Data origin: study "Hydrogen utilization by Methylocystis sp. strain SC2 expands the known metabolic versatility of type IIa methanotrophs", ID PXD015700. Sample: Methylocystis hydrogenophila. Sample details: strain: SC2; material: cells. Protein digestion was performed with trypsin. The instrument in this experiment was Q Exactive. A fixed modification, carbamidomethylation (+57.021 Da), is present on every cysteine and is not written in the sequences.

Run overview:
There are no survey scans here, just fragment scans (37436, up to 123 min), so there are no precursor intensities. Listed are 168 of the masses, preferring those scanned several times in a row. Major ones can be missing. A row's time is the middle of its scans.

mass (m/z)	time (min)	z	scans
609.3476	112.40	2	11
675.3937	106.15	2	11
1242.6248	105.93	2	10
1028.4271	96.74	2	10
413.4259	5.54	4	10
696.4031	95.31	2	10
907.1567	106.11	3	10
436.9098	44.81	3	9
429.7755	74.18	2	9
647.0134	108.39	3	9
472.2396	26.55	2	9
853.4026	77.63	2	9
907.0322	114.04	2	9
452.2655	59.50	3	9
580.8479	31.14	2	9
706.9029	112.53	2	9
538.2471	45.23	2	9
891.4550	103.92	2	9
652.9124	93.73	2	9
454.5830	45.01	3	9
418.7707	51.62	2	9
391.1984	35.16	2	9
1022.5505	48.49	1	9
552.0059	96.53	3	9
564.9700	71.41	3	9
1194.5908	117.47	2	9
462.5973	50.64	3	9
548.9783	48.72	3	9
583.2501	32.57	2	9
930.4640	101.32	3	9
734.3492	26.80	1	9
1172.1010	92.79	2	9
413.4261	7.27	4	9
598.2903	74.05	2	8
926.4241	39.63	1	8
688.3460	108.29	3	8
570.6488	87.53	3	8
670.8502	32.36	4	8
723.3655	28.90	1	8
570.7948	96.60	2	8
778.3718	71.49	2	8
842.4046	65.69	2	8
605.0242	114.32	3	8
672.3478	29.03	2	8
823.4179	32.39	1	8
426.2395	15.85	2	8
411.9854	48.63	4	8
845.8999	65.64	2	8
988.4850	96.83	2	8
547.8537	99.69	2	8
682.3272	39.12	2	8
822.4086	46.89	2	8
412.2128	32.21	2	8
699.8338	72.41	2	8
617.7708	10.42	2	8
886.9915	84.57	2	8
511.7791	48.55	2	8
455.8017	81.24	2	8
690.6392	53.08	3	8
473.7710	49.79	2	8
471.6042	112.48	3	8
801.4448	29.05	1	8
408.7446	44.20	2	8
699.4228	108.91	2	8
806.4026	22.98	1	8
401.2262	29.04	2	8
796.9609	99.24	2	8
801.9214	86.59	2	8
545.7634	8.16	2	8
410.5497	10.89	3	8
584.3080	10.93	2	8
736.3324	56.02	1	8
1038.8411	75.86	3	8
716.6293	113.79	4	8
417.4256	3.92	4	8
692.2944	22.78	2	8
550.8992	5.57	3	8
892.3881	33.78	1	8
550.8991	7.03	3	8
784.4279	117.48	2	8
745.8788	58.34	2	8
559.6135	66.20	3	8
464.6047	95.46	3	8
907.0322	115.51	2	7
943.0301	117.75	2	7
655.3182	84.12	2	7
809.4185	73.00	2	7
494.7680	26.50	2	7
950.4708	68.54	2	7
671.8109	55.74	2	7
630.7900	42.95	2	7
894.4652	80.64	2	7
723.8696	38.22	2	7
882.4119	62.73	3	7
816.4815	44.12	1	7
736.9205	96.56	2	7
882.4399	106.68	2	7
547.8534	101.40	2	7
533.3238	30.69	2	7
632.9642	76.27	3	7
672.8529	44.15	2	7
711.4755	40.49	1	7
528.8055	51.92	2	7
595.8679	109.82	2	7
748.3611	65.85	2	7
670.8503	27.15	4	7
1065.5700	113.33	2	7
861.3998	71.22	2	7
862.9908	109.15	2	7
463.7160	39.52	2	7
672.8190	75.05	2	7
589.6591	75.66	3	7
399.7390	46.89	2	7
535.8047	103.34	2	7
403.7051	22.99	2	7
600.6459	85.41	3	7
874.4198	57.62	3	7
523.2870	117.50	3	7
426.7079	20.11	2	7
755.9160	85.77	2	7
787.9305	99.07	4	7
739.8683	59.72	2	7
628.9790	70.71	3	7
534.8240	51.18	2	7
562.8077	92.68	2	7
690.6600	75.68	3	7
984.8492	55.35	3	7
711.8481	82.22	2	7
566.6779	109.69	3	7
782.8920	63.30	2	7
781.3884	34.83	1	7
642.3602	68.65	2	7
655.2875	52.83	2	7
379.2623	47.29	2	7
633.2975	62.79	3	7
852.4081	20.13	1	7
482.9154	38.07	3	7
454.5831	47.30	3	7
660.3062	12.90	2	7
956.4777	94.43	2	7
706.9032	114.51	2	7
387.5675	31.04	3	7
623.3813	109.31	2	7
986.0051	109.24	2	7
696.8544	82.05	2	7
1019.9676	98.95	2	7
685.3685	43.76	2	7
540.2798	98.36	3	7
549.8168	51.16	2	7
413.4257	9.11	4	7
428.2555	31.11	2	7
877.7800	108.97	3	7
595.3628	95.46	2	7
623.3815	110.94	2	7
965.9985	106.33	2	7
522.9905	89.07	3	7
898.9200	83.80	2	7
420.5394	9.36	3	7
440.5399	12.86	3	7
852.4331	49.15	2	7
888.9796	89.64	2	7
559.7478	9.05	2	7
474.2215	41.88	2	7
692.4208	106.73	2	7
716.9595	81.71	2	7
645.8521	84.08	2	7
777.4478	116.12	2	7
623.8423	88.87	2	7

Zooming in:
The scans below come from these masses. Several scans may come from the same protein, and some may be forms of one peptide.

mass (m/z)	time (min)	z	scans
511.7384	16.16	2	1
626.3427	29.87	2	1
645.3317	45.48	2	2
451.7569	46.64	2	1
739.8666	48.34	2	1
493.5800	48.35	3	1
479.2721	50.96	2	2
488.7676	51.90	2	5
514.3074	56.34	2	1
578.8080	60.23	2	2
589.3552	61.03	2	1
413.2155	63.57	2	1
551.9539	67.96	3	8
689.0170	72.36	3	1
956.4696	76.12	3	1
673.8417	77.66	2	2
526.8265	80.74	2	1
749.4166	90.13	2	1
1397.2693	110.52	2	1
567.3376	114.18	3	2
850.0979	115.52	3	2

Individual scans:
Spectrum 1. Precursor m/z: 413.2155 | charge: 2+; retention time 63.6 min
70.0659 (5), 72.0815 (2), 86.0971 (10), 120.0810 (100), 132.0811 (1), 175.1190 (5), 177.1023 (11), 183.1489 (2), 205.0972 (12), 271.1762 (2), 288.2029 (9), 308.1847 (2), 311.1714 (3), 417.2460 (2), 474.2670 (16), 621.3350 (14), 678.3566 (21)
Best hit: FGFGELR
Chance of being right: 99%
Interpreted peaks: 120.0810 = imm F; 678.3566 = y6; 474.2670 = y4; 621.3350 = y5; 205.0972 = b2; 177.1023 = a2; 86.0971 = imm L/I; 288.2029 = y2; 175.1190 = y1; 311.1714 = y5(2+); 417.2460 = y3; 271.1762 = y2-NH3

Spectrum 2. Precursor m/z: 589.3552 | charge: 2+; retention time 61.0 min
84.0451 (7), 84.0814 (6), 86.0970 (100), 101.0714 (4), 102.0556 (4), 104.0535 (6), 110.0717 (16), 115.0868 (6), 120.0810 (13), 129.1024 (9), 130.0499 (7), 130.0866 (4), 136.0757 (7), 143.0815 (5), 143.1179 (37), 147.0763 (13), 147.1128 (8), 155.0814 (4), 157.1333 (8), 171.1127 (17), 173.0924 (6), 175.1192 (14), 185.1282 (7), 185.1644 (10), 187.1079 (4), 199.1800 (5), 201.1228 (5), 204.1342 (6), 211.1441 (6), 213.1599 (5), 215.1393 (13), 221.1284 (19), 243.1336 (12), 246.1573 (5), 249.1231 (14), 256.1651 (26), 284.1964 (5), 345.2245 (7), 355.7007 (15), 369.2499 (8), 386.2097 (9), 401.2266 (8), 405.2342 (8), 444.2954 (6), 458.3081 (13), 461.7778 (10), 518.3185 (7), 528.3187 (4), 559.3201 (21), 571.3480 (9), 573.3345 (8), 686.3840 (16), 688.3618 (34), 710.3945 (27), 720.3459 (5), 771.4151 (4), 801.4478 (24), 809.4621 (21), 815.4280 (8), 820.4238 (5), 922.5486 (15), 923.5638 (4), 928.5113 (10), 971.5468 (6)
Best hit: AAILVHDIGLR
Chance of being right: 99%
Interpreted peaks: 86.0970 = imm L/I; 143.1179 = internal IG-CO; 710.3945 = y6; 256.1651 = b3; 809.4621 = y7; 171.1127 = internal IG; 110.0717 = imm H; 355.7007 = y6(2+); 922.5486 = y8; 175.1192 = y1; 458.3081 = y4; 461.7778 = y8(2+); 185.1644 = internal LV-CO; 405.2342 = y7(2+); 573.3345 = y5; 157.1333 = internal AI-CO; 369.2499 = b4; 185.1282 = internal AI; 518.3185 = y9(2+); 345.2245 = y3; 115.0868 = a2; 284.1964 = internal IGL; 213.1599 = internal LV; 143.0815 = b2

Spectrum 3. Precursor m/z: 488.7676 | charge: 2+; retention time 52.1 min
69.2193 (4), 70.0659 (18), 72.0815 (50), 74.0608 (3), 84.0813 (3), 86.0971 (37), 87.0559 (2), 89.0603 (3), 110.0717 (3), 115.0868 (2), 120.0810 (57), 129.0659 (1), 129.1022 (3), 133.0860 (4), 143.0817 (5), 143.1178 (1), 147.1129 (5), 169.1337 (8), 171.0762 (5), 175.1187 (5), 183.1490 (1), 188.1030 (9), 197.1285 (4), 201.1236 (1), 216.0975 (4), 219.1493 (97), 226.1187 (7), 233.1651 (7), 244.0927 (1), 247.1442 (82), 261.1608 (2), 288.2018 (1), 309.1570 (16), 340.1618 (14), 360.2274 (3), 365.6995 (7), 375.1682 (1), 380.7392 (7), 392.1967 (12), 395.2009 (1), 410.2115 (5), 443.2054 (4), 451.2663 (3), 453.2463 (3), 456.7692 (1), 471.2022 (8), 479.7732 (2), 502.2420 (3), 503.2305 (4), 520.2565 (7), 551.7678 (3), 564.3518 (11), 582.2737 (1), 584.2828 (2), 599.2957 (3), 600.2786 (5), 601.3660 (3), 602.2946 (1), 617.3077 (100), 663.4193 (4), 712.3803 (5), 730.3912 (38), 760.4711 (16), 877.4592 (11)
Best hit: VFLPQNMK
Chance of being right: 99%
Interpreted peaks: 617.3077 = y5; 219.1493 = a2; 247.1442 = b2; 120.0810 = imm F; 72.0815 = imm V; 730.3912 = y6; 86.0971 = imm L/I; 70.0659 = imm P; 309.1570 = y5(2+); 340.1618 = internal PQN; 392.1967 = y3; 877.4592 = y7; 471.2022 = internal PQNM; 226.1187 = internal PQ; 365.6995 = y6(2+); 520.2565 = y4; 233.1651 = internal FL-CO; 600.2786 = y5-NH3; 147.1129 = y1; 503.2305 = y4-NH3; 84.0813 = imm K-NH3; 360.2274 = b3; 129.1022 = y1-H2O; 453.2463 = internal LPQN; 502.2420 = y4-H2O; 261.1608 = internal FL; 87.0559 = imm N; 375.1682 = y3-NH3

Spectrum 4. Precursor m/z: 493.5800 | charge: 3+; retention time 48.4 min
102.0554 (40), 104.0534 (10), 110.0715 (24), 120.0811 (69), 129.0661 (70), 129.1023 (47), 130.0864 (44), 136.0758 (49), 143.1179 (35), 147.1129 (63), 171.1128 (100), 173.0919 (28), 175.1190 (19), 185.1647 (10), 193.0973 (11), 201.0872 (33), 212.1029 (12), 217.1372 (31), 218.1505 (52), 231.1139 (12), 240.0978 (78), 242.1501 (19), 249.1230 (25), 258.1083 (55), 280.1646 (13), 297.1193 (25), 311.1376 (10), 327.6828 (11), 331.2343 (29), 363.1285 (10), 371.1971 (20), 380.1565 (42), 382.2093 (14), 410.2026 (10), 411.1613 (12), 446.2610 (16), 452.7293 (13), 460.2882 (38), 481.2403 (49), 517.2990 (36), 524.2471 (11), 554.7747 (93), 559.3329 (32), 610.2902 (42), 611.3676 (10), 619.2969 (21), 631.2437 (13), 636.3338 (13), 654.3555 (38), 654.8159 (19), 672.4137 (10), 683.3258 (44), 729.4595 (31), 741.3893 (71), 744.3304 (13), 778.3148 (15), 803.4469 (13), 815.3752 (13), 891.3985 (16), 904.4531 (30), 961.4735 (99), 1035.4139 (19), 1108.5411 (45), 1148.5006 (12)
Best hit: LGAEFGYSHGEIAK
Chance of being right: 99%
Interpreted peaks: 171.1128 = b2; 961.4735 = y9; 554.7747 = y10(2+); 240.0978 = internal GAE-H2O; 741.3893 = y7; 129.0661 = internal GA; 120.0811 = imm F; 147.1129 = y1; 258.1083 = internal GAE; 218.1505 = y2; 136.0758 = imm Y; 481.2403 = y9(2+); 129.1023 = y1-H2O; 1108.5411 = y10; 130.0864 = y1-NH3; 683.3258 = y13(2+); 610.2902 = y11-H2O(2+); 102.0554 = imm E; 654.3555 = y6; 517.2990 = y5; 143.1179 = a2; 201.0872 = internal AE; 904.4531 = y8; 331.2343 = y3; 173.0919 = internal AE-CO; 110.0715 = imm H; 619.2969 = y11(2+); 371.1971 = b4; 242.1501 = b3; 654.8159 = y12(2+); 452.7293 = y8(2+); 1148.5006 = b11; 411.1613 = internal SHGE; 327.6828 = y6(2+)

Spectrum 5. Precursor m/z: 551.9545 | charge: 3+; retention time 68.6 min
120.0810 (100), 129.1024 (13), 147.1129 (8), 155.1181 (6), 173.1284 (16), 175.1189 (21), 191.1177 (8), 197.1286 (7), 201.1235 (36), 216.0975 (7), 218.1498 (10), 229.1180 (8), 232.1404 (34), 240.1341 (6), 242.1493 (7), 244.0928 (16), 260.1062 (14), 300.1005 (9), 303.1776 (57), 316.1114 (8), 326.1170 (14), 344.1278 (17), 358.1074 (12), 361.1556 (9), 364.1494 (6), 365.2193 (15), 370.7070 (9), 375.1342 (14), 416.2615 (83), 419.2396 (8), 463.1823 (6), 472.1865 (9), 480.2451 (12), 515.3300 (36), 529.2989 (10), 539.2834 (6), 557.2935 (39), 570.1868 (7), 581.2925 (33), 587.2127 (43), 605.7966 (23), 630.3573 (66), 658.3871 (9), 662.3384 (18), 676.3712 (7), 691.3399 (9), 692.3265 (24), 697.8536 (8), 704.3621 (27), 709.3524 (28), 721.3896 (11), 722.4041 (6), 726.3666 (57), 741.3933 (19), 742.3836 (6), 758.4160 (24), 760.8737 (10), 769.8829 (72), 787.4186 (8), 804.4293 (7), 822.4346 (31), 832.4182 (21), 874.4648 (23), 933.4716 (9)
Best hit: LSGALTEEEFRPFR at M+2
Chance of being right: 99%
Interpreted peaks: 120.0810 = imm F; 769.8829 = y13(2+); 726.3666 = y12(2+); 201.1235 = b2; 605.7966 = y9(2+); 175.1189 = y1; 662.3384 = y10(2+); 173.1284 = a2; 760.8737 = y13-H2O(2+); 697.8536 = y11(2+); 419.2396 = y3; 242.1493 = internal GAL; 216.0975 = internal SGA; 722.4041 = y5; 240.1341 = b3-H2O

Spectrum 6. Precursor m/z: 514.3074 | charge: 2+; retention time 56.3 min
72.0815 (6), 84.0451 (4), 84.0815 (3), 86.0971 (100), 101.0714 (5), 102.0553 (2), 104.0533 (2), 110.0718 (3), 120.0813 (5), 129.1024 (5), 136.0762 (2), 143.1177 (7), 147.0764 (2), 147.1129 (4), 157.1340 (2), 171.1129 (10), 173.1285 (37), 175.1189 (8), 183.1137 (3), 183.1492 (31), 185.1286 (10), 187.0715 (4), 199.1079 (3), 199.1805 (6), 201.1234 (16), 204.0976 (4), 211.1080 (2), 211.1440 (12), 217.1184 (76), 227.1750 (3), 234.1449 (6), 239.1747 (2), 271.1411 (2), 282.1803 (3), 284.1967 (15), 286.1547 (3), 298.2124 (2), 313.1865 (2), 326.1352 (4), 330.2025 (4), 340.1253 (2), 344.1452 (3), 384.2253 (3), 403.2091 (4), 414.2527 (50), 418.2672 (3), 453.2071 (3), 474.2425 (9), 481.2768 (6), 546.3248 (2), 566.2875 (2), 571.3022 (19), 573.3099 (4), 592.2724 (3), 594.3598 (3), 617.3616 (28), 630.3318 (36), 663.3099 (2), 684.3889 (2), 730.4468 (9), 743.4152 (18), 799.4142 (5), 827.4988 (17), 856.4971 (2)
Best hit: SIPIAQAISK
Chance of being right: 90%
Interpreted peaks: 86.0971 = imm L/I; 217.1184 = y2-NH3; 414.2527 = y8(2+); 173.1285 = a2; 183.1492 = internal IP-CO; 617.3616 = y6; 827.4988 = y8; 201.1234 = b2; 211.1440 = internal IP; 185.1286 = internal IA; 730.4468 = y7; 234.1449 = y2; 481.2768 = internal PIAQA; 129.1024 = y1-H2O; 101.0714 = imm Q; 147.1129 = y1; 330.2025 = y3-NH3; 84.0451 = imm Q-NH3; 183.1137 = b2-H2O; 594.3598 = internal PIAQAI; 84.0815 = imm K-NH3; 282.1803 = internal PIA; 384.2253 = internal IAQA; 418.2672 = y4; 546.3248 = y5; 313.1865 = internal IAQ; 157.1340 = internal IA-CO; 271.1411 = internal AQA
Probable co-eluting peptide: GLILGVANNR, 2+, precursor 513.81. Ions: 171.1129 = b2; 175.1189 = y1; 284.1967 = b3; 474.2425 = y4; 573.3099 = y5; 630.3318 = y6; 743.4152 = y7; 856.4971 = y8

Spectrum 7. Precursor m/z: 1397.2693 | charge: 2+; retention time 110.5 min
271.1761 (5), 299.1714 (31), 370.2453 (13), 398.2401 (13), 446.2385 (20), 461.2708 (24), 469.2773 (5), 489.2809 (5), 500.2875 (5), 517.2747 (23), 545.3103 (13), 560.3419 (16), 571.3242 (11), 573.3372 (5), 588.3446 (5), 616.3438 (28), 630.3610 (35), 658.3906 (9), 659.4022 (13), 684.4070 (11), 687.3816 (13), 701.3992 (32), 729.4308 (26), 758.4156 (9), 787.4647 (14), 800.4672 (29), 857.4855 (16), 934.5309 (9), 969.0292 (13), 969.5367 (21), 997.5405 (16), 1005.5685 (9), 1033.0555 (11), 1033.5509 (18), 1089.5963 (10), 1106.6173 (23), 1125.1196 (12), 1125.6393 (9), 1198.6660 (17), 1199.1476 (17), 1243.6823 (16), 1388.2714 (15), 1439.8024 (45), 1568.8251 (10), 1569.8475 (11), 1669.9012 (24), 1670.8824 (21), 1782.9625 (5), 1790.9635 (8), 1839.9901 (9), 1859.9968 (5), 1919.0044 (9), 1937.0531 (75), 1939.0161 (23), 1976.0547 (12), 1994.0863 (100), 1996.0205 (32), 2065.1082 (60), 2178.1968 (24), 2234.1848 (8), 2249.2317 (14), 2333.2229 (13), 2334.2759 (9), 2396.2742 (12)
Best hit: not identified

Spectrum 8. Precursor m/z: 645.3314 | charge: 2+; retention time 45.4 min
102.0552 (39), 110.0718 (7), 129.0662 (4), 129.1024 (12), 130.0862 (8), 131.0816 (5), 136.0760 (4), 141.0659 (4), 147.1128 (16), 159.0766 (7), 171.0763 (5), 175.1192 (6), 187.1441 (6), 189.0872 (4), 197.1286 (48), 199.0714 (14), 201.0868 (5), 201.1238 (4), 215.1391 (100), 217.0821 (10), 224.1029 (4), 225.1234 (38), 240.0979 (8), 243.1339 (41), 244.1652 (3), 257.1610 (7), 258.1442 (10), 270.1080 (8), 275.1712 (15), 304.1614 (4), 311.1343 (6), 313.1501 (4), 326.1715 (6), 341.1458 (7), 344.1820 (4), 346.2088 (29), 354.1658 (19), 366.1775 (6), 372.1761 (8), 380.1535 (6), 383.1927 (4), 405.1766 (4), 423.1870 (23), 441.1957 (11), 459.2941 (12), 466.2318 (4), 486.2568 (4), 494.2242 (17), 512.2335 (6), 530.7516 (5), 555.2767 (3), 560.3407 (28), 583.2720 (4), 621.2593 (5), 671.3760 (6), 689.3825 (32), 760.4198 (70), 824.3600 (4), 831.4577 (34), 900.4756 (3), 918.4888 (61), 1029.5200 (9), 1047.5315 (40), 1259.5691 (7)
Best hit: ELESAAETLAQK
Chance of being right: 99%
Interpreted peaks: 215.1391 = a2; 760.4198 = y7; 918.4888 = y9; 243.1339 = b2; 1047.5315 = y10; 102.0552 = a1; 225.1234 = b2-H2O; 831.4577 = y8; 689.3825 = y6; 346.2088 = y3; 560.3407 = y5; 354.1658 = b3-H2O; 147.1128 = y1; 275.1712 = y2; 199.0714 = internal ES-H2O; 129.1024 = y1-H2O; 459.2941 = y4; 441.1957 = b4-H2O; 217.0821 = internal ES; 258.1442 = y2-NH3; 1029.5200 = y10-H2O; 372.1761 = b3; 130.0862 = y1-NH3; 159.0766 = internal SA; 257.1610 = y2-H2O; 512.2335 = b5-H2O; 671.3760 = y6-H2O; 201.0868 = internal AE; 131.0816 = internal SA-CO; 189.0872 = internal ES-CO; 344.1820 = a3; 141.0659 = internal SA-H2O; 583.2720 = b6-H2O; 900.4756 = y9-H2O

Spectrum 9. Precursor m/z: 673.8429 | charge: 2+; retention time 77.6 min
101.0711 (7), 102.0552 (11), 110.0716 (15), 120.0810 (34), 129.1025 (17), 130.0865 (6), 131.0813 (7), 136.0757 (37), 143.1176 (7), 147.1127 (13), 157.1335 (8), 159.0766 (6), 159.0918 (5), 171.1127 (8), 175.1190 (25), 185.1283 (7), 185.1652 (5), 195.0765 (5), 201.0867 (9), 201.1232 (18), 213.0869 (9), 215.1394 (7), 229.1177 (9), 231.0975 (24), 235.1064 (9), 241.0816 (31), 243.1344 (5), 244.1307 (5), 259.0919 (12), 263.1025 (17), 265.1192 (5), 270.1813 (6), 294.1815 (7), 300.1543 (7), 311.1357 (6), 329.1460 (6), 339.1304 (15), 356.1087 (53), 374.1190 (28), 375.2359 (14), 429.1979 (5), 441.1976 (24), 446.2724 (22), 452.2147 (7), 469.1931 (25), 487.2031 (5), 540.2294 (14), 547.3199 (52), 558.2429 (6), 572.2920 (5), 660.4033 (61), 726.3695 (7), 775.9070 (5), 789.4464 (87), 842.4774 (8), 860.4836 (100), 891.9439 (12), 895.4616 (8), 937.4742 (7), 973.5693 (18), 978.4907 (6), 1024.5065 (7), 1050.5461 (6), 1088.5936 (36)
Best hit: EEDLAELTASIR
Chance of being right: 99%
Interpreted peaks: 860.4836 = y8; 789.4464 = y7; 660.4033 = y6; 356.1087 = b3-H2O; 547.3199 = y5; 1088.5936 = y10; 241.0816 = b2-H2O; 374.1190 = b3; 175.1190 = y1; 469.1931 = b4-H2O; 231.0975 = a2; 446.2724 = y4; 973.5693 = y9; 201.1232 = internal SI; 540.2294 = b5-H2O; 375.2359 = y3; 259.0919 = b2; 102.0552 = a1; 201.0867 = internal AE; 229.1177 = internal DL; 842.4774 = y8-H2O; 157.1335 = internal LA-CO; 185.1283 = internal LA; 215.1394 = internal LT; 300.1543 = internal DLA; 131.0813 = internal AS-CO; 558.2429 = b5; 159.0766 = internal AS; 243.1344 = internal EL; 429.1979 = internal EDLA; 487.2031 = b4

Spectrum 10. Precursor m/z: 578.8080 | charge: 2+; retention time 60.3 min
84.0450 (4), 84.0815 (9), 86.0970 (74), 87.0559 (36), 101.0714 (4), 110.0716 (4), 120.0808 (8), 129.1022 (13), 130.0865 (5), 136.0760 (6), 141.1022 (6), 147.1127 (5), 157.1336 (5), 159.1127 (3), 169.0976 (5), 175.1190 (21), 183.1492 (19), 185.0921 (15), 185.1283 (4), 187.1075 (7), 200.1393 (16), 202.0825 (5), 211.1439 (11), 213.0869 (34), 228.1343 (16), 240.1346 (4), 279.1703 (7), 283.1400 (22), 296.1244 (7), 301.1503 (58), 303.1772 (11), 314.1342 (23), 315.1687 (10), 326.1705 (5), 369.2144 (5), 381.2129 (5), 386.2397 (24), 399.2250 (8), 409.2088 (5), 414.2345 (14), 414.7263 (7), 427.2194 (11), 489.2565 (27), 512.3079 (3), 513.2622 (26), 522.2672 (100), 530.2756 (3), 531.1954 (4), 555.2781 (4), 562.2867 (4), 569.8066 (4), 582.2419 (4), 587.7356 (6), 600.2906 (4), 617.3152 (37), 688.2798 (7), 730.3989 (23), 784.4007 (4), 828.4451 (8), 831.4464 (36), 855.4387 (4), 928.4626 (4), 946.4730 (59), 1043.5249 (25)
Best hit: LPDTLQWQR
Chance of being right: 99%
Interpreted peaks: 522.2672 = y8(2+); 86.0970 = imm L/I; 946.4730 = y7; 617.3152 = y4; 831.4464 = y6; 213.0869 = internal PD; 489.2565 = y3; 513.2622 = y8-H2O(2+); 1043.5249 = y8; 730.3989 = y5; 314.1342 = internal PDT; 175.1190 = y1; 183.1492 = a2; 185.0921 = internal PD-CO; 211.1439 = b2; 303.1772 = y2; 427.2194 = b4; 399.2250 = a4; 296.1244 = internal PDT-H2O; 409.2088 = b4-H2O; 326.1705 = b3; 928.4626 = y7-H2O; 84.0450 = imm Q-NH3; 555.2781 = internal PDTLQ; 600.2906 = y4-NH3; 569.8066 = prec-H2O(2+); 101.0714 = imm Q

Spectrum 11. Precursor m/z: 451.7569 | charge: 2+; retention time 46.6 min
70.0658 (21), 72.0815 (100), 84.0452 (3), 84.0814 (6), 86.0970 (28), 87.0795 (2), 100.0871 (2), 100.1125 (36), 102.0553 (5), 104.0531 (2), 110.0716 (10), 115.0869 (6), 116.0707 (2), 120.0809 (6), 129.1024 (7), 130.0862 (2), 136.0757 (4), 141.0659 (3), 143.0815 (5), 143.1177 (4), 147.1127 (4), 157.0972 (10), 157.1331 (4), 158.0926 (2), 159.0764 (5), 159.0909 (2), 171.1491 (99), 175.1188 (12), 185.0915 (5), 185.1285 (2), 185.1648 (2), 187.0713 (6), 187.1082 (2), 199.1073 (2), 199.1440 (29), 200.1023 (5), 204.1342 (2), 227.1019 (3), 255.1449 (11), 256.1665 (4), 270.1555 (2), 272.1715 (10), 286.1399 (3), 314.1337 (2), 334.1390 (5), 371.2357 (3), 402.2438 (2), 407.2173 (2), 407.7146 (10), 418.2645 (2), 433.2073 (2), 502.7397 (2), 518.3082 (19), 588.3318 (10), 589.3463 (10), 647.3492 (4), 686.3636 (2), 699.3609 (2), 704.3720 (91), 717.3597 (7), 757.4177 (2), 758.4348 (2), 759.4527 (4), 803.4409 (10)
Best hit: no peptide assigned

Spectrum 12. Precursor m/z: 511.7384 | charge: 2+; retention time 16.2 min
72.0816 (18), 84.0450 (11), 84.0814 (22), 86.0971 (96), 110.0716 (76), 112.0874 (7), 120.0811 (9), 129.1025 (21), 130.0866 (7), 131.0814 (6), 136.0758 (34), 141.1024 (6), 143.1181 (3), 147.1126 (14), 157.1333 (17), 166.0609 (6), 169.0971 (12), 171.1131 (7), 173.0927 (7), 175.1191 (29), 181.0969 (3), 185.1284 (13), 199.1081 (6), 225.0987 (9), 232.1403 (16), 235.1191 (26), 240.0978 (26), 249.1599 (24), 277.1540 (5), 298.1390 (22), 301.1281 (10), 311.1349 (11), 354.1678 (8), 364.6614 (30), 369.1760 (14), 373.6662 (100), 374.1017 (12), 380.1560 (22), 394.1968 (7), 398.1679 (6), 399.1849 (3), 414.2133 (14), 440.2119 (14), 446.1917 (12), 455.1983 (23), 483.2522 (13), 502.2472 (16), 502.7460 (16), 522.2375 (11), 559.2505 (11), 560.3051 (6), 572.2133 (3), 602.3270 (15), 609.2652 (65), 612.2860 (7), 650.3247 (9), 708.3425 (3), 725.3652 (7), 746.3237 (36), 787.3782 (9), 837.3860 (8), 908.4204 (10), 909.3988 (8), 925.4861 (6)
Best hit: IYHSMTDR
Chance of being right: 98%
Interpreted peaks: 373.6662 = y6(2+); 86.0971 = imm L/I; 110.0716 = imm H; 609.2652 = y5; 746.3237 = y6; 136.0758 = imm Y; 364.6614 = y6-H2O(2+); 175.1191 = y1; 249.1599 = a2; 455.1983 = y7(2+); 414.2133 = b3; 446.1917 = y7-H2O(2+); 522.2375 = y4; 301.1281 = internal YH; 225.0987 = internal HS; 112.0874 = imm R-NH3; 277.1540 = b2

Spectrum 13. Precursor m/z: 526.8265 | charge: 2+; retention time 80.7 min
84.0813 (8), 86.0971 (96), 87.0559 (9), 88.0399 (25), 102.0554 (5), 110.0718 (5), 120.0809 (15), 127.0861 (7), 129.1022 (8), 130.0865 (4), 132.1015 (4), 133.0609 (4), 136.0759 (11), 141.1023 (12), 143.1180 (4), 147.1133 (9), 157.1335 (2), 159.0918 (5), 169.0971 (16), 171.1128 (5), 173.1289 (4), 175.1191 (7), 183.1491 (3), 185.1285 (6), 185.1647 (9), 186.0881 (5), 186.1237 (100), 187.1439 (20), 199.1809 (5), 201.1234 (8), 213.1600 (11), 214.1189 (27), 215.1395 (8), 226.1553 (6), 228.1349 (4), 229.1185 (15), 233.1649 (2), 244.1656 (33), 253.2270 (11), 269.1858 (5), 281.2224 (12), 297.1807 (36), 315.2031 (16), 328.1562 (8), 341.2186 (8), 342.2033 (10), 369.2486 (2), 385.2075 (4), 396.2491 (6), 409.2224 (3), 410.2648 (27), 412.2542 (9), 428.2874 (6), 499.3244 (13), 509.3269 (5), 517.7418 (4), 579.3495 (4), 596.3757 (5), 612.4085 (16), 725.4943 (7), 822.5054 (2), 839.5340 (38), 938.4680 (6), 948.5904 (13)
Best hit: NVNLLALAPK
Chance of being right: 99%
Interpreted peaks: 186.1237 = a2; 86.0971 = imm L/I; 839.5340 = y8; 244.1656 = y2; 214.1189 = b2; 169.0971 = internal AP; 315.2031 = y3; 612.4085 = y6; 499.3244 = y5; 141.1023 = internal AP-CO; 147.1133 = y1; 87.0559 = a1; 412.2542 = internal NLLA; 129.1022 = y1-H2O; 341.2186 = internal NLL; 84.0813 = imm K-NH3; 725.4943 = y7; 226.1553 = y2-H2O; 185.1285 = internal LA; 428.2874 = y4; 228.1349 = internal NL; 130.0865 = y1-NH3; 822.5054 = y8-NH3; 157.1335 = internal LA-CO; 369.2486 = internal LALA

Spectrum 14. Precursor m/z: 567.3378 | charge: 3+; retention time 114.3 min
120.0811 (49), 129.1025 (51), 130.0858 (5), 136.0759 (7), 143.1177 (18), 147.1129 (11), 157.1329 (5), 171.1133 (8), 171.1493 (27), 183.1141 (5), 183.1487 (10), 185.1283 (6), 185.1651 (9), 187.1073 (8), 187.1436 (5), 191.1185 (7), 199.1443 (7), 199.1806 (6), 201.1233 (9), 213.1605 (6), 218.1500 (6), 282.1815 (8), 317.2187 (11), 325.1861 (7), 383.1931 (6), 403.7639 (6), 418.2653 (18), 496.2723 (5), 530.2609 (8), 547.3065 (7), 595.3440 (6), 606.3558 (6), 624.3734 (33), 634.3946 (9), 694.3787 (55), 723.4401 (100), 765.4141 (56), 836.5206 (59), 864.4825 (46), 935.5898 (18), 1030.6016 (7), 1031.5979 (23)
Best hit: KPLLGDVIVAFETVAK
Chance of being right: 99%
Interpreted peaks: 723.4401 = b7; 836.5206 = b8; 765.4141 = y7; 694.3787 = y6; 129.1025 = y1-H2O; 120.0811 = imm F; 864.4825 = y8; 624.3734 = b6; 418.2653 = y4; 143.1177 = internal LG-CO; 935.5898 = b9; 317.2187 = y3; 147.1129 = y1; 201.1233 = y2-NH3; 185.1651 = internal VI-CO; 171.1133 = internal LG; 547.3065 = y5; 213.1605 = internal VI; 595.3440 = internal PLLGDV; 606.3558 = b6-H2O; 218.1500 = y2; 130.0858 = y1-NH3

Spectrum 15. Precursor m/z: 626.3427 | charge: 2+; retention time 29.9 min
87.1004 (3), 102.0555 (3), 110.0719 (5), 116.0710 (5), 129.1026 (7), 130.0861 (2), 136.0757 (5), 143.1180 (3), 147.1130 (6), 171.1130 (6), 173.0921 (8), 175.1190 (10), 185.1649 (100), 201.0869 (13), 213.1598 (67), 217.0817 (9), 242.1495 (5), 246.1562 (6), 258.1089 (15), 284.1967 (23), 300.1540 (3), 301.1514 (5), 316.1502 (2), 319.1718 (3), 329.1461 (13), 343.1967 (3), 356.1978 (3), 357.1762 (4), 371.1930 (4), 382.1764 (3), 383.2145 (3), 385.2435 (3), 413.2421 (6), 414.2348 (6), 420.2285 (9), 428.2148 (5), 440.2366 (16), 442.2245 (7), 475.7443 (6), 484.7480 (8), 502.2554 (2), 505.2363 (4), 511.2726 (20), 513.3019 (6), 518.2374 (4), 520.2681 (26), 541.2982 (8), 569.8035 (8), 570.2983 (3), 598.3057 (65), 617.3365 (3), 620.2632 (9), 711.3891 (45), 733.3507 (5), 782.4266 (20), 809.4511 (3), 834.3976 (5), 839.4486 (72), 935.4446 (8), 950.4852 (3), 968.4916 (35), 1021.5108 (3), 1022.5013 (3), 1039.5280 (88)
Best hit: unidentified

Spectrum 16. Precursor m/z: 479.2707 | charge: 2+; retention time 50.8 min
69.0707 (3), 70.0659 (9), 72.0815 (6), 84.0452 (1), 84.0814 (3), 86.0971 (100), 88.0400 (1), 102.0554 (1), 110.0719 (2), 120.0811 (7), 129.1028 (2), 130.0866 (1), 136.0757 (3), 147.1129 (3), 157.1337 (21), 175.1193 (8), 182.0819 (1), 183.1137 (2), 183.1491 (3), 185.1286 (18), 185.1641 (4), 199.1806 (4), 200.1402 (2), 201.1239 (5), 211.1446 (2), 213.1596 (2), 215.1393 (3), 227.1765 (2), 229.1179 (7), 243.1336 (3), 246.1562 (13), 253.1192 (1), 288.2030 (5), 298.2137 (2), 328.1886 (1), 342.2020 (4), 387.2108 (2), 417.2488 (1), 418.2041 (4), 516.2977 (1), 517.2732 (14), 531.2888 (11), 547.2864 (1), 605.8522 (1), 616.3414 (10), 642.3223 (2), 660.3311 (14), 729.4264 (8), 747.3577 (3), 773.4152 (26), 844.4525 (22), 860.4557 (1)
Best hit: IDIVVGDAR
Chance of being right: 99%
Interpreted peaks: 86.0971 = imm L/I; 844.4525 = y8; 517.2732 = y5; 246.1562 = y2; 616.3414 = y6; 729.4264 = y7; 175.1193 = y1; 229.1179 = b2; 72.0815 = imm V; 201.1239 = a2; 418.2041 = y4; 342.2020 = b3; 185.1641 = internal IV-CO; 213.1596 = internal IV; 328.1886 = internal DIV; 88.0400 = imm D

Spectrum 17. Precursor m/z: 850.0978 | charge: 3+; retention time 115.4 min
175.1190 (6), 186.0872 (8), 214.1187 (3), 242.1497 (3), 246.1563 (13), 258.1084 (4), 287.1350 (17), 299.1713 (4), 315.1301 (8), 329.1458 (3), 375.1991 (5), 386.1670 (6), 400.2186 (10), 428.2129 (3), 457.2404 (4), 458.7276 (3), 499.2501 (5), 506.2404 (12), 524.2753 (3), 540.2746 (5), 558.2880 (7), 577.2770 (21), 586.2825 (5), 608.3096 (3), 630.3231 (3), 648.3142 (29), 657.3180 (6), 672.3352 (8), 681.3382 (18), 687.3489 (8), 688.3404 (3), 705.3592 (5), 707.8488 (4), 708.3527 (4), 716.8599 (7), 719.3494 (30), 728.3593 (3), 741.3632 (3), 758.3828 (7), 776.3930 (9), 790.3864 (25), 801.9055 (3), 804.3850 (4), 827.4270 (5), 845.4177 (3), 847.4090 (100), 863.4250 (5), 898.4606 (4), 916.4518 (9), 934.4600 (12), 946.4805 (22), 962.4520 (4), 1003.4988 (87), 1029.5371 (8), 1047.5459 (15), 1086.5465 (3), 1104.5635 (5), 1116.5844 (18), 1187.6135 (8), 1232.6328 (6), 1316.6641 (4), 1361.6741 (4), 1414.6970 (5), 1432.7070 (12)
Best hit: none found

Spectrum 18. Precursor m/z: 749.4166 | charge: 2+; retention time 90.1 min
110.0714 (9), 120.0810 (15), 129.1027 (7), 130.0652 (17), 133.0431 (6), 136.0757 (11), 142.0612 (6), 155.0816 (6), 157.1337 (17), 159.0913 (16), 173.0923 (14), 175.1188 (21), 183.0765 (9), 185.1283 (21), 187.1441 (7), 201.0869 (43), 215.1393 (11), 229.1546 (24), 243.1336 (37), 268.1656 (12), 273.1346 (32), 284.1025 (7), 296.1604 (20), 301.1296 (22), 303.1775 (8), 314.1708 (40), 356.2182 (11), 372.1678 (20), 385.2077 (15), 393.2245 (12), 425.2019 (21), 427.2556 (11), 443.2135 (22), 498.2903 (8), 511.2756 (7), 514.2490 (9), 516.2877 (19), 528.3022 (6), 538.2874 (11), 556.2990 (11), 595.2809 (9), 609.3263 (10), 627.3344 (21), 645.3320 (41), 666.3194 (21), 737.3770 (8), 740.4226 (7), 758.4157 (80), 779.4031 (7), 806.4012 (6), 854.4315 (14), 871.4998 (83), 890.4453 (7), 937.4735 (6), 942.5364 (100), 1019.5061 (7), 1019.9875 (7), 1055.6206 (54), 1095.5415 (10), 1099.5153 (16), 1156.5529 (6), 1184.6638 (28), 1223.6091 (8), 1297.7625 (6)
Best hit: EALELAIIENVQR
Chance of being right: 90%
Runners-up: EALEIAIIENVQR 5%
I/L variants: identical fragment masses.
Interpreted peaks, assuming the first: 942.5364 = y8; 871.4998 = y7; 758.4157 = y6; 1055.6206 = y9; 201.0869 = b2; 645.3320 = y5; 314.1708 = b3; 243.1336 = internal LE; 1184.6638 = y10; 443.2135 = b4; 175.1188 = y1; 627.3344 = b6; 425.2019 = b4-H2O; 185.1283 = internal AL; 296.1604 = b3-H2O; 516.2877 = y4; 157.1337 = internal AL-CO; 173.0923 = a2; 215.1393 = internal LE-CO; 356.2182 = internal LEL; 538.2874 = b5-H2O; 427.2556 = internal ALEL; 556.2990 = b5; 609.3263 = b6-H2O; 183.0765 = b2-H2O; 303.1775 = y2; 740.4226 = b7; 528.3022 = a5
Probable co-eluting peptide: NWAIEAICCVAPHHIQGTGTIASDFAR, 4+, precursor 749.61. Ions: 301.1296 = b2; 372.1678 = b3; 393.2245 = y3; 595.2809 = y5; 666.3194 = y6; 779.4031 = y7; 937.4735 = y9; 1095.5415 = y11; 1223.6091 = y12

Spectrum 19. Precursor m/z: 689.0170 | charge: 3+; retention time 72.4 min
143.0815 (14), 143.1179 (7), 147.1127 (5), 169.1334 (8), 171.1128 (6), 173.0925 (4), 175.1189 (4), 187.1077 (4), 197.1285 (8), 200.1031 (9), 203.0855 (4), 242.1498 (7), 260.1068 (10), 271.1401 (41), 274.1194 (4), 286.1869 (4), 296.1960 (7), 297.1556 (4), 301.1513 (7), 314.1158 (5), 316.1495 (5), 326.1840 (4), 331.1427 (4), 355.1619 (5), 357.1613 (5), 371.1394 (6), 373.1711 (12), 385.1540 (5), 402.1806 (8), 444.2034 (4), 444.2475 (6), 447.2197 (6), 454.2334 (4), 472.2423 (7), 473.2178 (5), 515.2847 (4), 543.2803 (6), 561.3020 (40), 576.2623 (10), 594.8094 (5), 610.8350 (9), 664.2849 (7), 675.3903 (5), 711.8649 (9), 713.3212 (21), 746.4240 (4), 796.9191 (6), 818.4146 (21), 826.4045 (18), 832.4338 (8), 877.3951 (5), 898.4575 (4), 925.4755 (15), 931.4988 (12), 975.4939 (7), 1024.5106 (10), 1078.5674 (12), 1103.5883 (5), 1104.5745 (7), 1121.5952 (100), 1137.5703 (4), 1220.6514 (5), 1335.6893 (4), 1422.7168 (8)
Best hit: AAQMAGLSDVPVVIHEANDK
Chance of being right: 99%
Interpreted peaks: 1121.5952 = y10; 271.1401 = b3; 561.3020 = y10(2+); 713.3212 = y6; 826.4045 = y7; 925.4755 = y8; 143.0815 = b2; 373.1711 = internal GLSD; 576.2623 = y5; 260.1068 = internal QM; 200.1031 = internal AQ; 711.8649 = y13(2+); 610.8350 = y11(2+); 402.1806 = b4; 1422.7168 = y13; 169.1334 = internal VP-CO; 197.1285 = internal VP; 832.4338 = y16(2+); 1104.5745 = y10-NH3; 143.1179 = internal GL-CO; 296.1960 = internal VPV; 242.1498 = internal AGL; 796.9191 = y15(2+); 447.2197 = y4; 171.1128 = internal GL; 473.2178 = b5; 385.1540 = b4-NH3; 357.1613 = y6(2+); 147.1127 = y1; 1103.5883 = y10-H2O; 316.1495 = internal LSD; 331.1427 = internal AQM; 454.2334 = y8-H2O(2+); 1335.6893 = y12; 203.0855 = internal MA

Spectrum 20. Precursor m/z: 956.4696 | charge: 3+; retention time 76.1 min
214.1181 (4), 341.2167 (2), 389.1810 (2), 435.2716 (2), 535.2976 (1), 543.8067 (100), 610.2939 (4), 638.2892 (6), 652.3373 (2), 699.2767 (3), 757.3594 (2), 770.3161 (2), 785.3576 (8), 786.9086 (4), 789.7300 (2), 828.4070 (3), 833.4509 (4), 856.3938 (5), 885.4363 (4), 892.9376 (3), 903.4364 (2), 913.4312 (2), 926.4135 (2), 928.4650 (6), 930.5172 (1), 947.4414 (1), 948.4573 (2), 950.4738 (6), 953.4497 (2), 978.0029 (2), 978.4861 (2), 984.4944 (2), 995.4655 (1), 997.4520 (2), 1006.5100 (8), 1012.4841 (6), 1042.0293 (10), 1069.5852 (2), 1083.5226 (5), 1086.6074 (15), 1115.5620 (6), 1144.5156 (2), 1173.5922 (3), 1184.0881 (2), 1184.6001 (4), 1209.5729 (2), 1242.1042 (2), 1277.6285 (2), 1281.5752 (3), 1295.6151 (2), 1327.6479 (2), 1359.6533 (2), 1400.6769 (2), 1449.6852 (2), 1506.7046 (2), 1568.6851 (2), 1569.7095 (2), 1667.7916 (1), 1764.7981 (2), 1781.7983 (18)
Best hit: NVTADHFAGVAPDEIEDPRPTAEFLR
Chance of being right: 90%
Interpreted peaks: 543.8067 = y9(2+); 1781.7983 = b17; 1086.6074 = y9; 1042.0293 = y19(2+); 785.3576 = b7; 1006.5100 = y18(2+); 950.4738 = prec-H2O(3+); 638.2892 = b6; 928.4650 = y16(2+); 1115.5620 = y20(2+); 1012.4841 = b10; 1083.5226 = b11; 856.3938 = b8; 885.4363 = y24(3+); 833.4509 = y7; 214.1181 = b2; 786.9086 = y13(2+); 1184.6001 = y10-NH3; 610.2939 = a6; 892.9376 = y15(2+); 1295.6151 = b13; 1184.0881 = y21(2+); 757.3594 = a7; 978.0029 = y17(2+); 435.2716 = y3; 1069.5852 = y9-NH3; 1327.6479 = y24(2+); 984.4944 = a10; 652.3373 = internal PRPTAE; 535.2976 = y9-NH3(2+); 995.4655 = b10-NH3

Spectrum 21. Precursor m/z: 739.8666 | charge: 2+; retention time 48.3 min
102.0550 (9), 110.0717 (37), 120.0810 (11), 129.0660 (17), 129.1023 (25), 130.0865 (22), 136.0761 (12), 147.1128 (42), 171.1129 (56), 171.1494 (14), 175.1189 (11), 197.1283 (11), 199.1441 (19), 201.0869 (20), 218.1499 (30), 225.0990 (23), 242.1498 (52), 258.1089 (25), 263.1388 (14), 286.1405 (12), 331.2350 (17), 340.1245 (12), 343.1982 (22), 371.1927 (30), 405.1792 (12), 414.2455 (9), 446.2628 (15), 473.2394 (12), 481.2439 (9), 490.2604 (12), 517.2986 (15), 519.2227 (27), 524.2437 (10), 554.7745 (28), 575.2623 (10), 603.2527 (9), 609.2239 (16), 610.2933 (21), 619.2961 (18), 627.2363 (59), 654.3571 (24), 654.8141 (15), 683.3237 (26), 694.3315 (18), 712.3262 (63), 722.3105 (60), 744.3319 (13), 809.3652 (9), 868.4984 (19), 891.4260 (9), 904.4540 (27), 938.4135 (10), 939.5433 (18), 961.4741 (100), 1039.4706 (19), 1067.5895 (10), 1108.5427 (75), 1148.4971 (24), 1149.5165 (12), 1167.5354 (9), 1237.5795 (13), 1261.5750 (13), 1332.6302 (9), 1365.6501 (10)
Same neutral mass as scan 4, at another charge and at about the same time. Recurring here: scan 4's y8, y9, y9(2+), y10, y10(2+), y11(2+), y12(2+) and y13(2+).
Best hit: LGAEFGYSHGEIAK
Chance of being right: 99%
Interpreted peaks: 961.4741 = y9; 1108.5427 = y10; 171.1129 = b2; 242.1498 = b3; 147.1128 = y1; 110.0717 = imm H; 218.1499 = y2; 371.1927 = b4; 554.7745 = y10(2+); 904.4540 = y8; 683.3237 = y13(2+); 258.1089 = internal GAE; 129.1023 = y1-H2O; 1148.4971 = b11; 654.3571 = y6; 225.0990 = internal SH; 343.1982 = a4; 130.0865 = y1-NH3; 610.2933 = y11-H2O(2+); 201.0869 = internal AE; 619.2961 = y11(2+); 129.0660 = internal GA; 331.2350 = y3; 517.2986 = y5; 654.8141 = y12(2+); 1237.5795 = y11; 1261.5750 = b12; 405.1792 = internal GAEF; 136.0761 = imm Y; 120.0810 = imm F; 1365.6501 = y13; 1332.6302 = b13; 102.0550 = imm E; 481.2439 = y9(2+)

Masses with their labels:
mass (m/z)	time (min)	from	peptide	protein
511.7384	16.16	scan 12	IYHSMTDR	DUF1254 domain-containing protein (A0A3G8M0M0)
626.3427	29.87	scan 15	unlabelled	-
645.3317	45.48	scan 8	ELESAAETLAQK	pdhA
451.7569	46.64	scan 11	unlabelled	-
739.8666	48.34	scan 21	LGAEFGYSHGEIAK	ParB/RepB/Spo0J family partition protein (A0A3G8M9H1)
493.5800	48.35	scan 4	LGAEFGYSHGEIAK	ParB/RepB/Spo0J family partition protein (A0A3G8M9H1)
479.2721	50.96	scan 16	IDIVVGDAR	DUF1254 domain-containing protein (A0A3G8M0M0)
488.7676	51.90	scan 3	VFLPQNMK	a variant or close relative of DUF4437 domain-containing protein (A0ABX6EKD2)
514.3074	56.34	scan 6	SIPIAQAISK	Nitrite/sulfite reductase (A0ABX6EMD0)
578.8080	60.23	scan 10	LPDTLQWQR	a variant or close relative of pdhA
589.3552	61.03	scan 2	AAILVHDIGLR	Nitrite/sulfite reductase (A0ABX6EMD0)
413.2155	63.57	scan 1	FGFGELR	Nitrite/sulfite reductase (A0ABX6EMD0)
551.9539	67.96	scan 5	LSGALTEEEFRPFR at M+2	Nitrite/sulfite reductase (A0ABX6EMD0)
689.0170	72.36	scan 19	AAQMAGLSDVPVVIHEANDK	ParB/RepB/Spo0J family partition protein (A0A3G8M9H1)
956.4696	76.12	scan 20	NVTADHFAGVAPDEIEDPRPTAEFLR	Nitrite/sulfite reductase (A0ABX6EMD0)
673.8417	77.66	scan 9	EEDLAELTASIR	ParB/RepB/Spo0J family partition protein (A0A3G8M9H1)
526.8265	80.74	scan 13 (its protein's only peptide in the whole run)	NVNLLALAPK	Winged helix-turn-helix transcriptional regulator (A0ABX6EHS6) (rests on one peptide)
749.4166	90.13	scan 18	EALELAIIENVQR	ParB/RepB/Spo0J family partition protein (A0A3G8M9H1)
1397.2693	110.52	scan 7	unlabelled	-
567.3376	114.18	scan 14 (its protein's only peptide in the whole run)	KPLLGDVIVAFETVAK	ybeY (rests on one peptide)
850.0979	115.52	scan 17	unlabelled	-

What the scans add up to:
- Scans 1, 2, 5, 6 and 20: 5 peptides of Nitrite/sulfite reductase (F7D13_14205, A0ABX6EMD0, Methylocystis rosea). These scans cover residues 44-57, 142-167, 195-205, 383-389 and 445-454 of its 574 residues.
- Scans 4, 9, 18, 19 and 21: 4 peptides of ParB/RepB/Spo0J family partition protein (EHO51_14555, A0A3G8M9H1, Methylocystis rosea). These scans cover residues 54-65, 96-128 and 143-156 of its 293 residues.
- Scans 8 and 10: 2 peptides of Pyruvate dehydrogenase E1 component subunit alpha (pdhA, A0ABX6EJS4, Methylocystis rosea) or of its close relatives.
- Scans 12 and 16: 2 peptides of DUF1254 domain-containing protein (EHO51_01380, A0A3G8M0M0, Methylocystis rosea). These scans cover residues 116-123 and 130-138 of its 200 residues.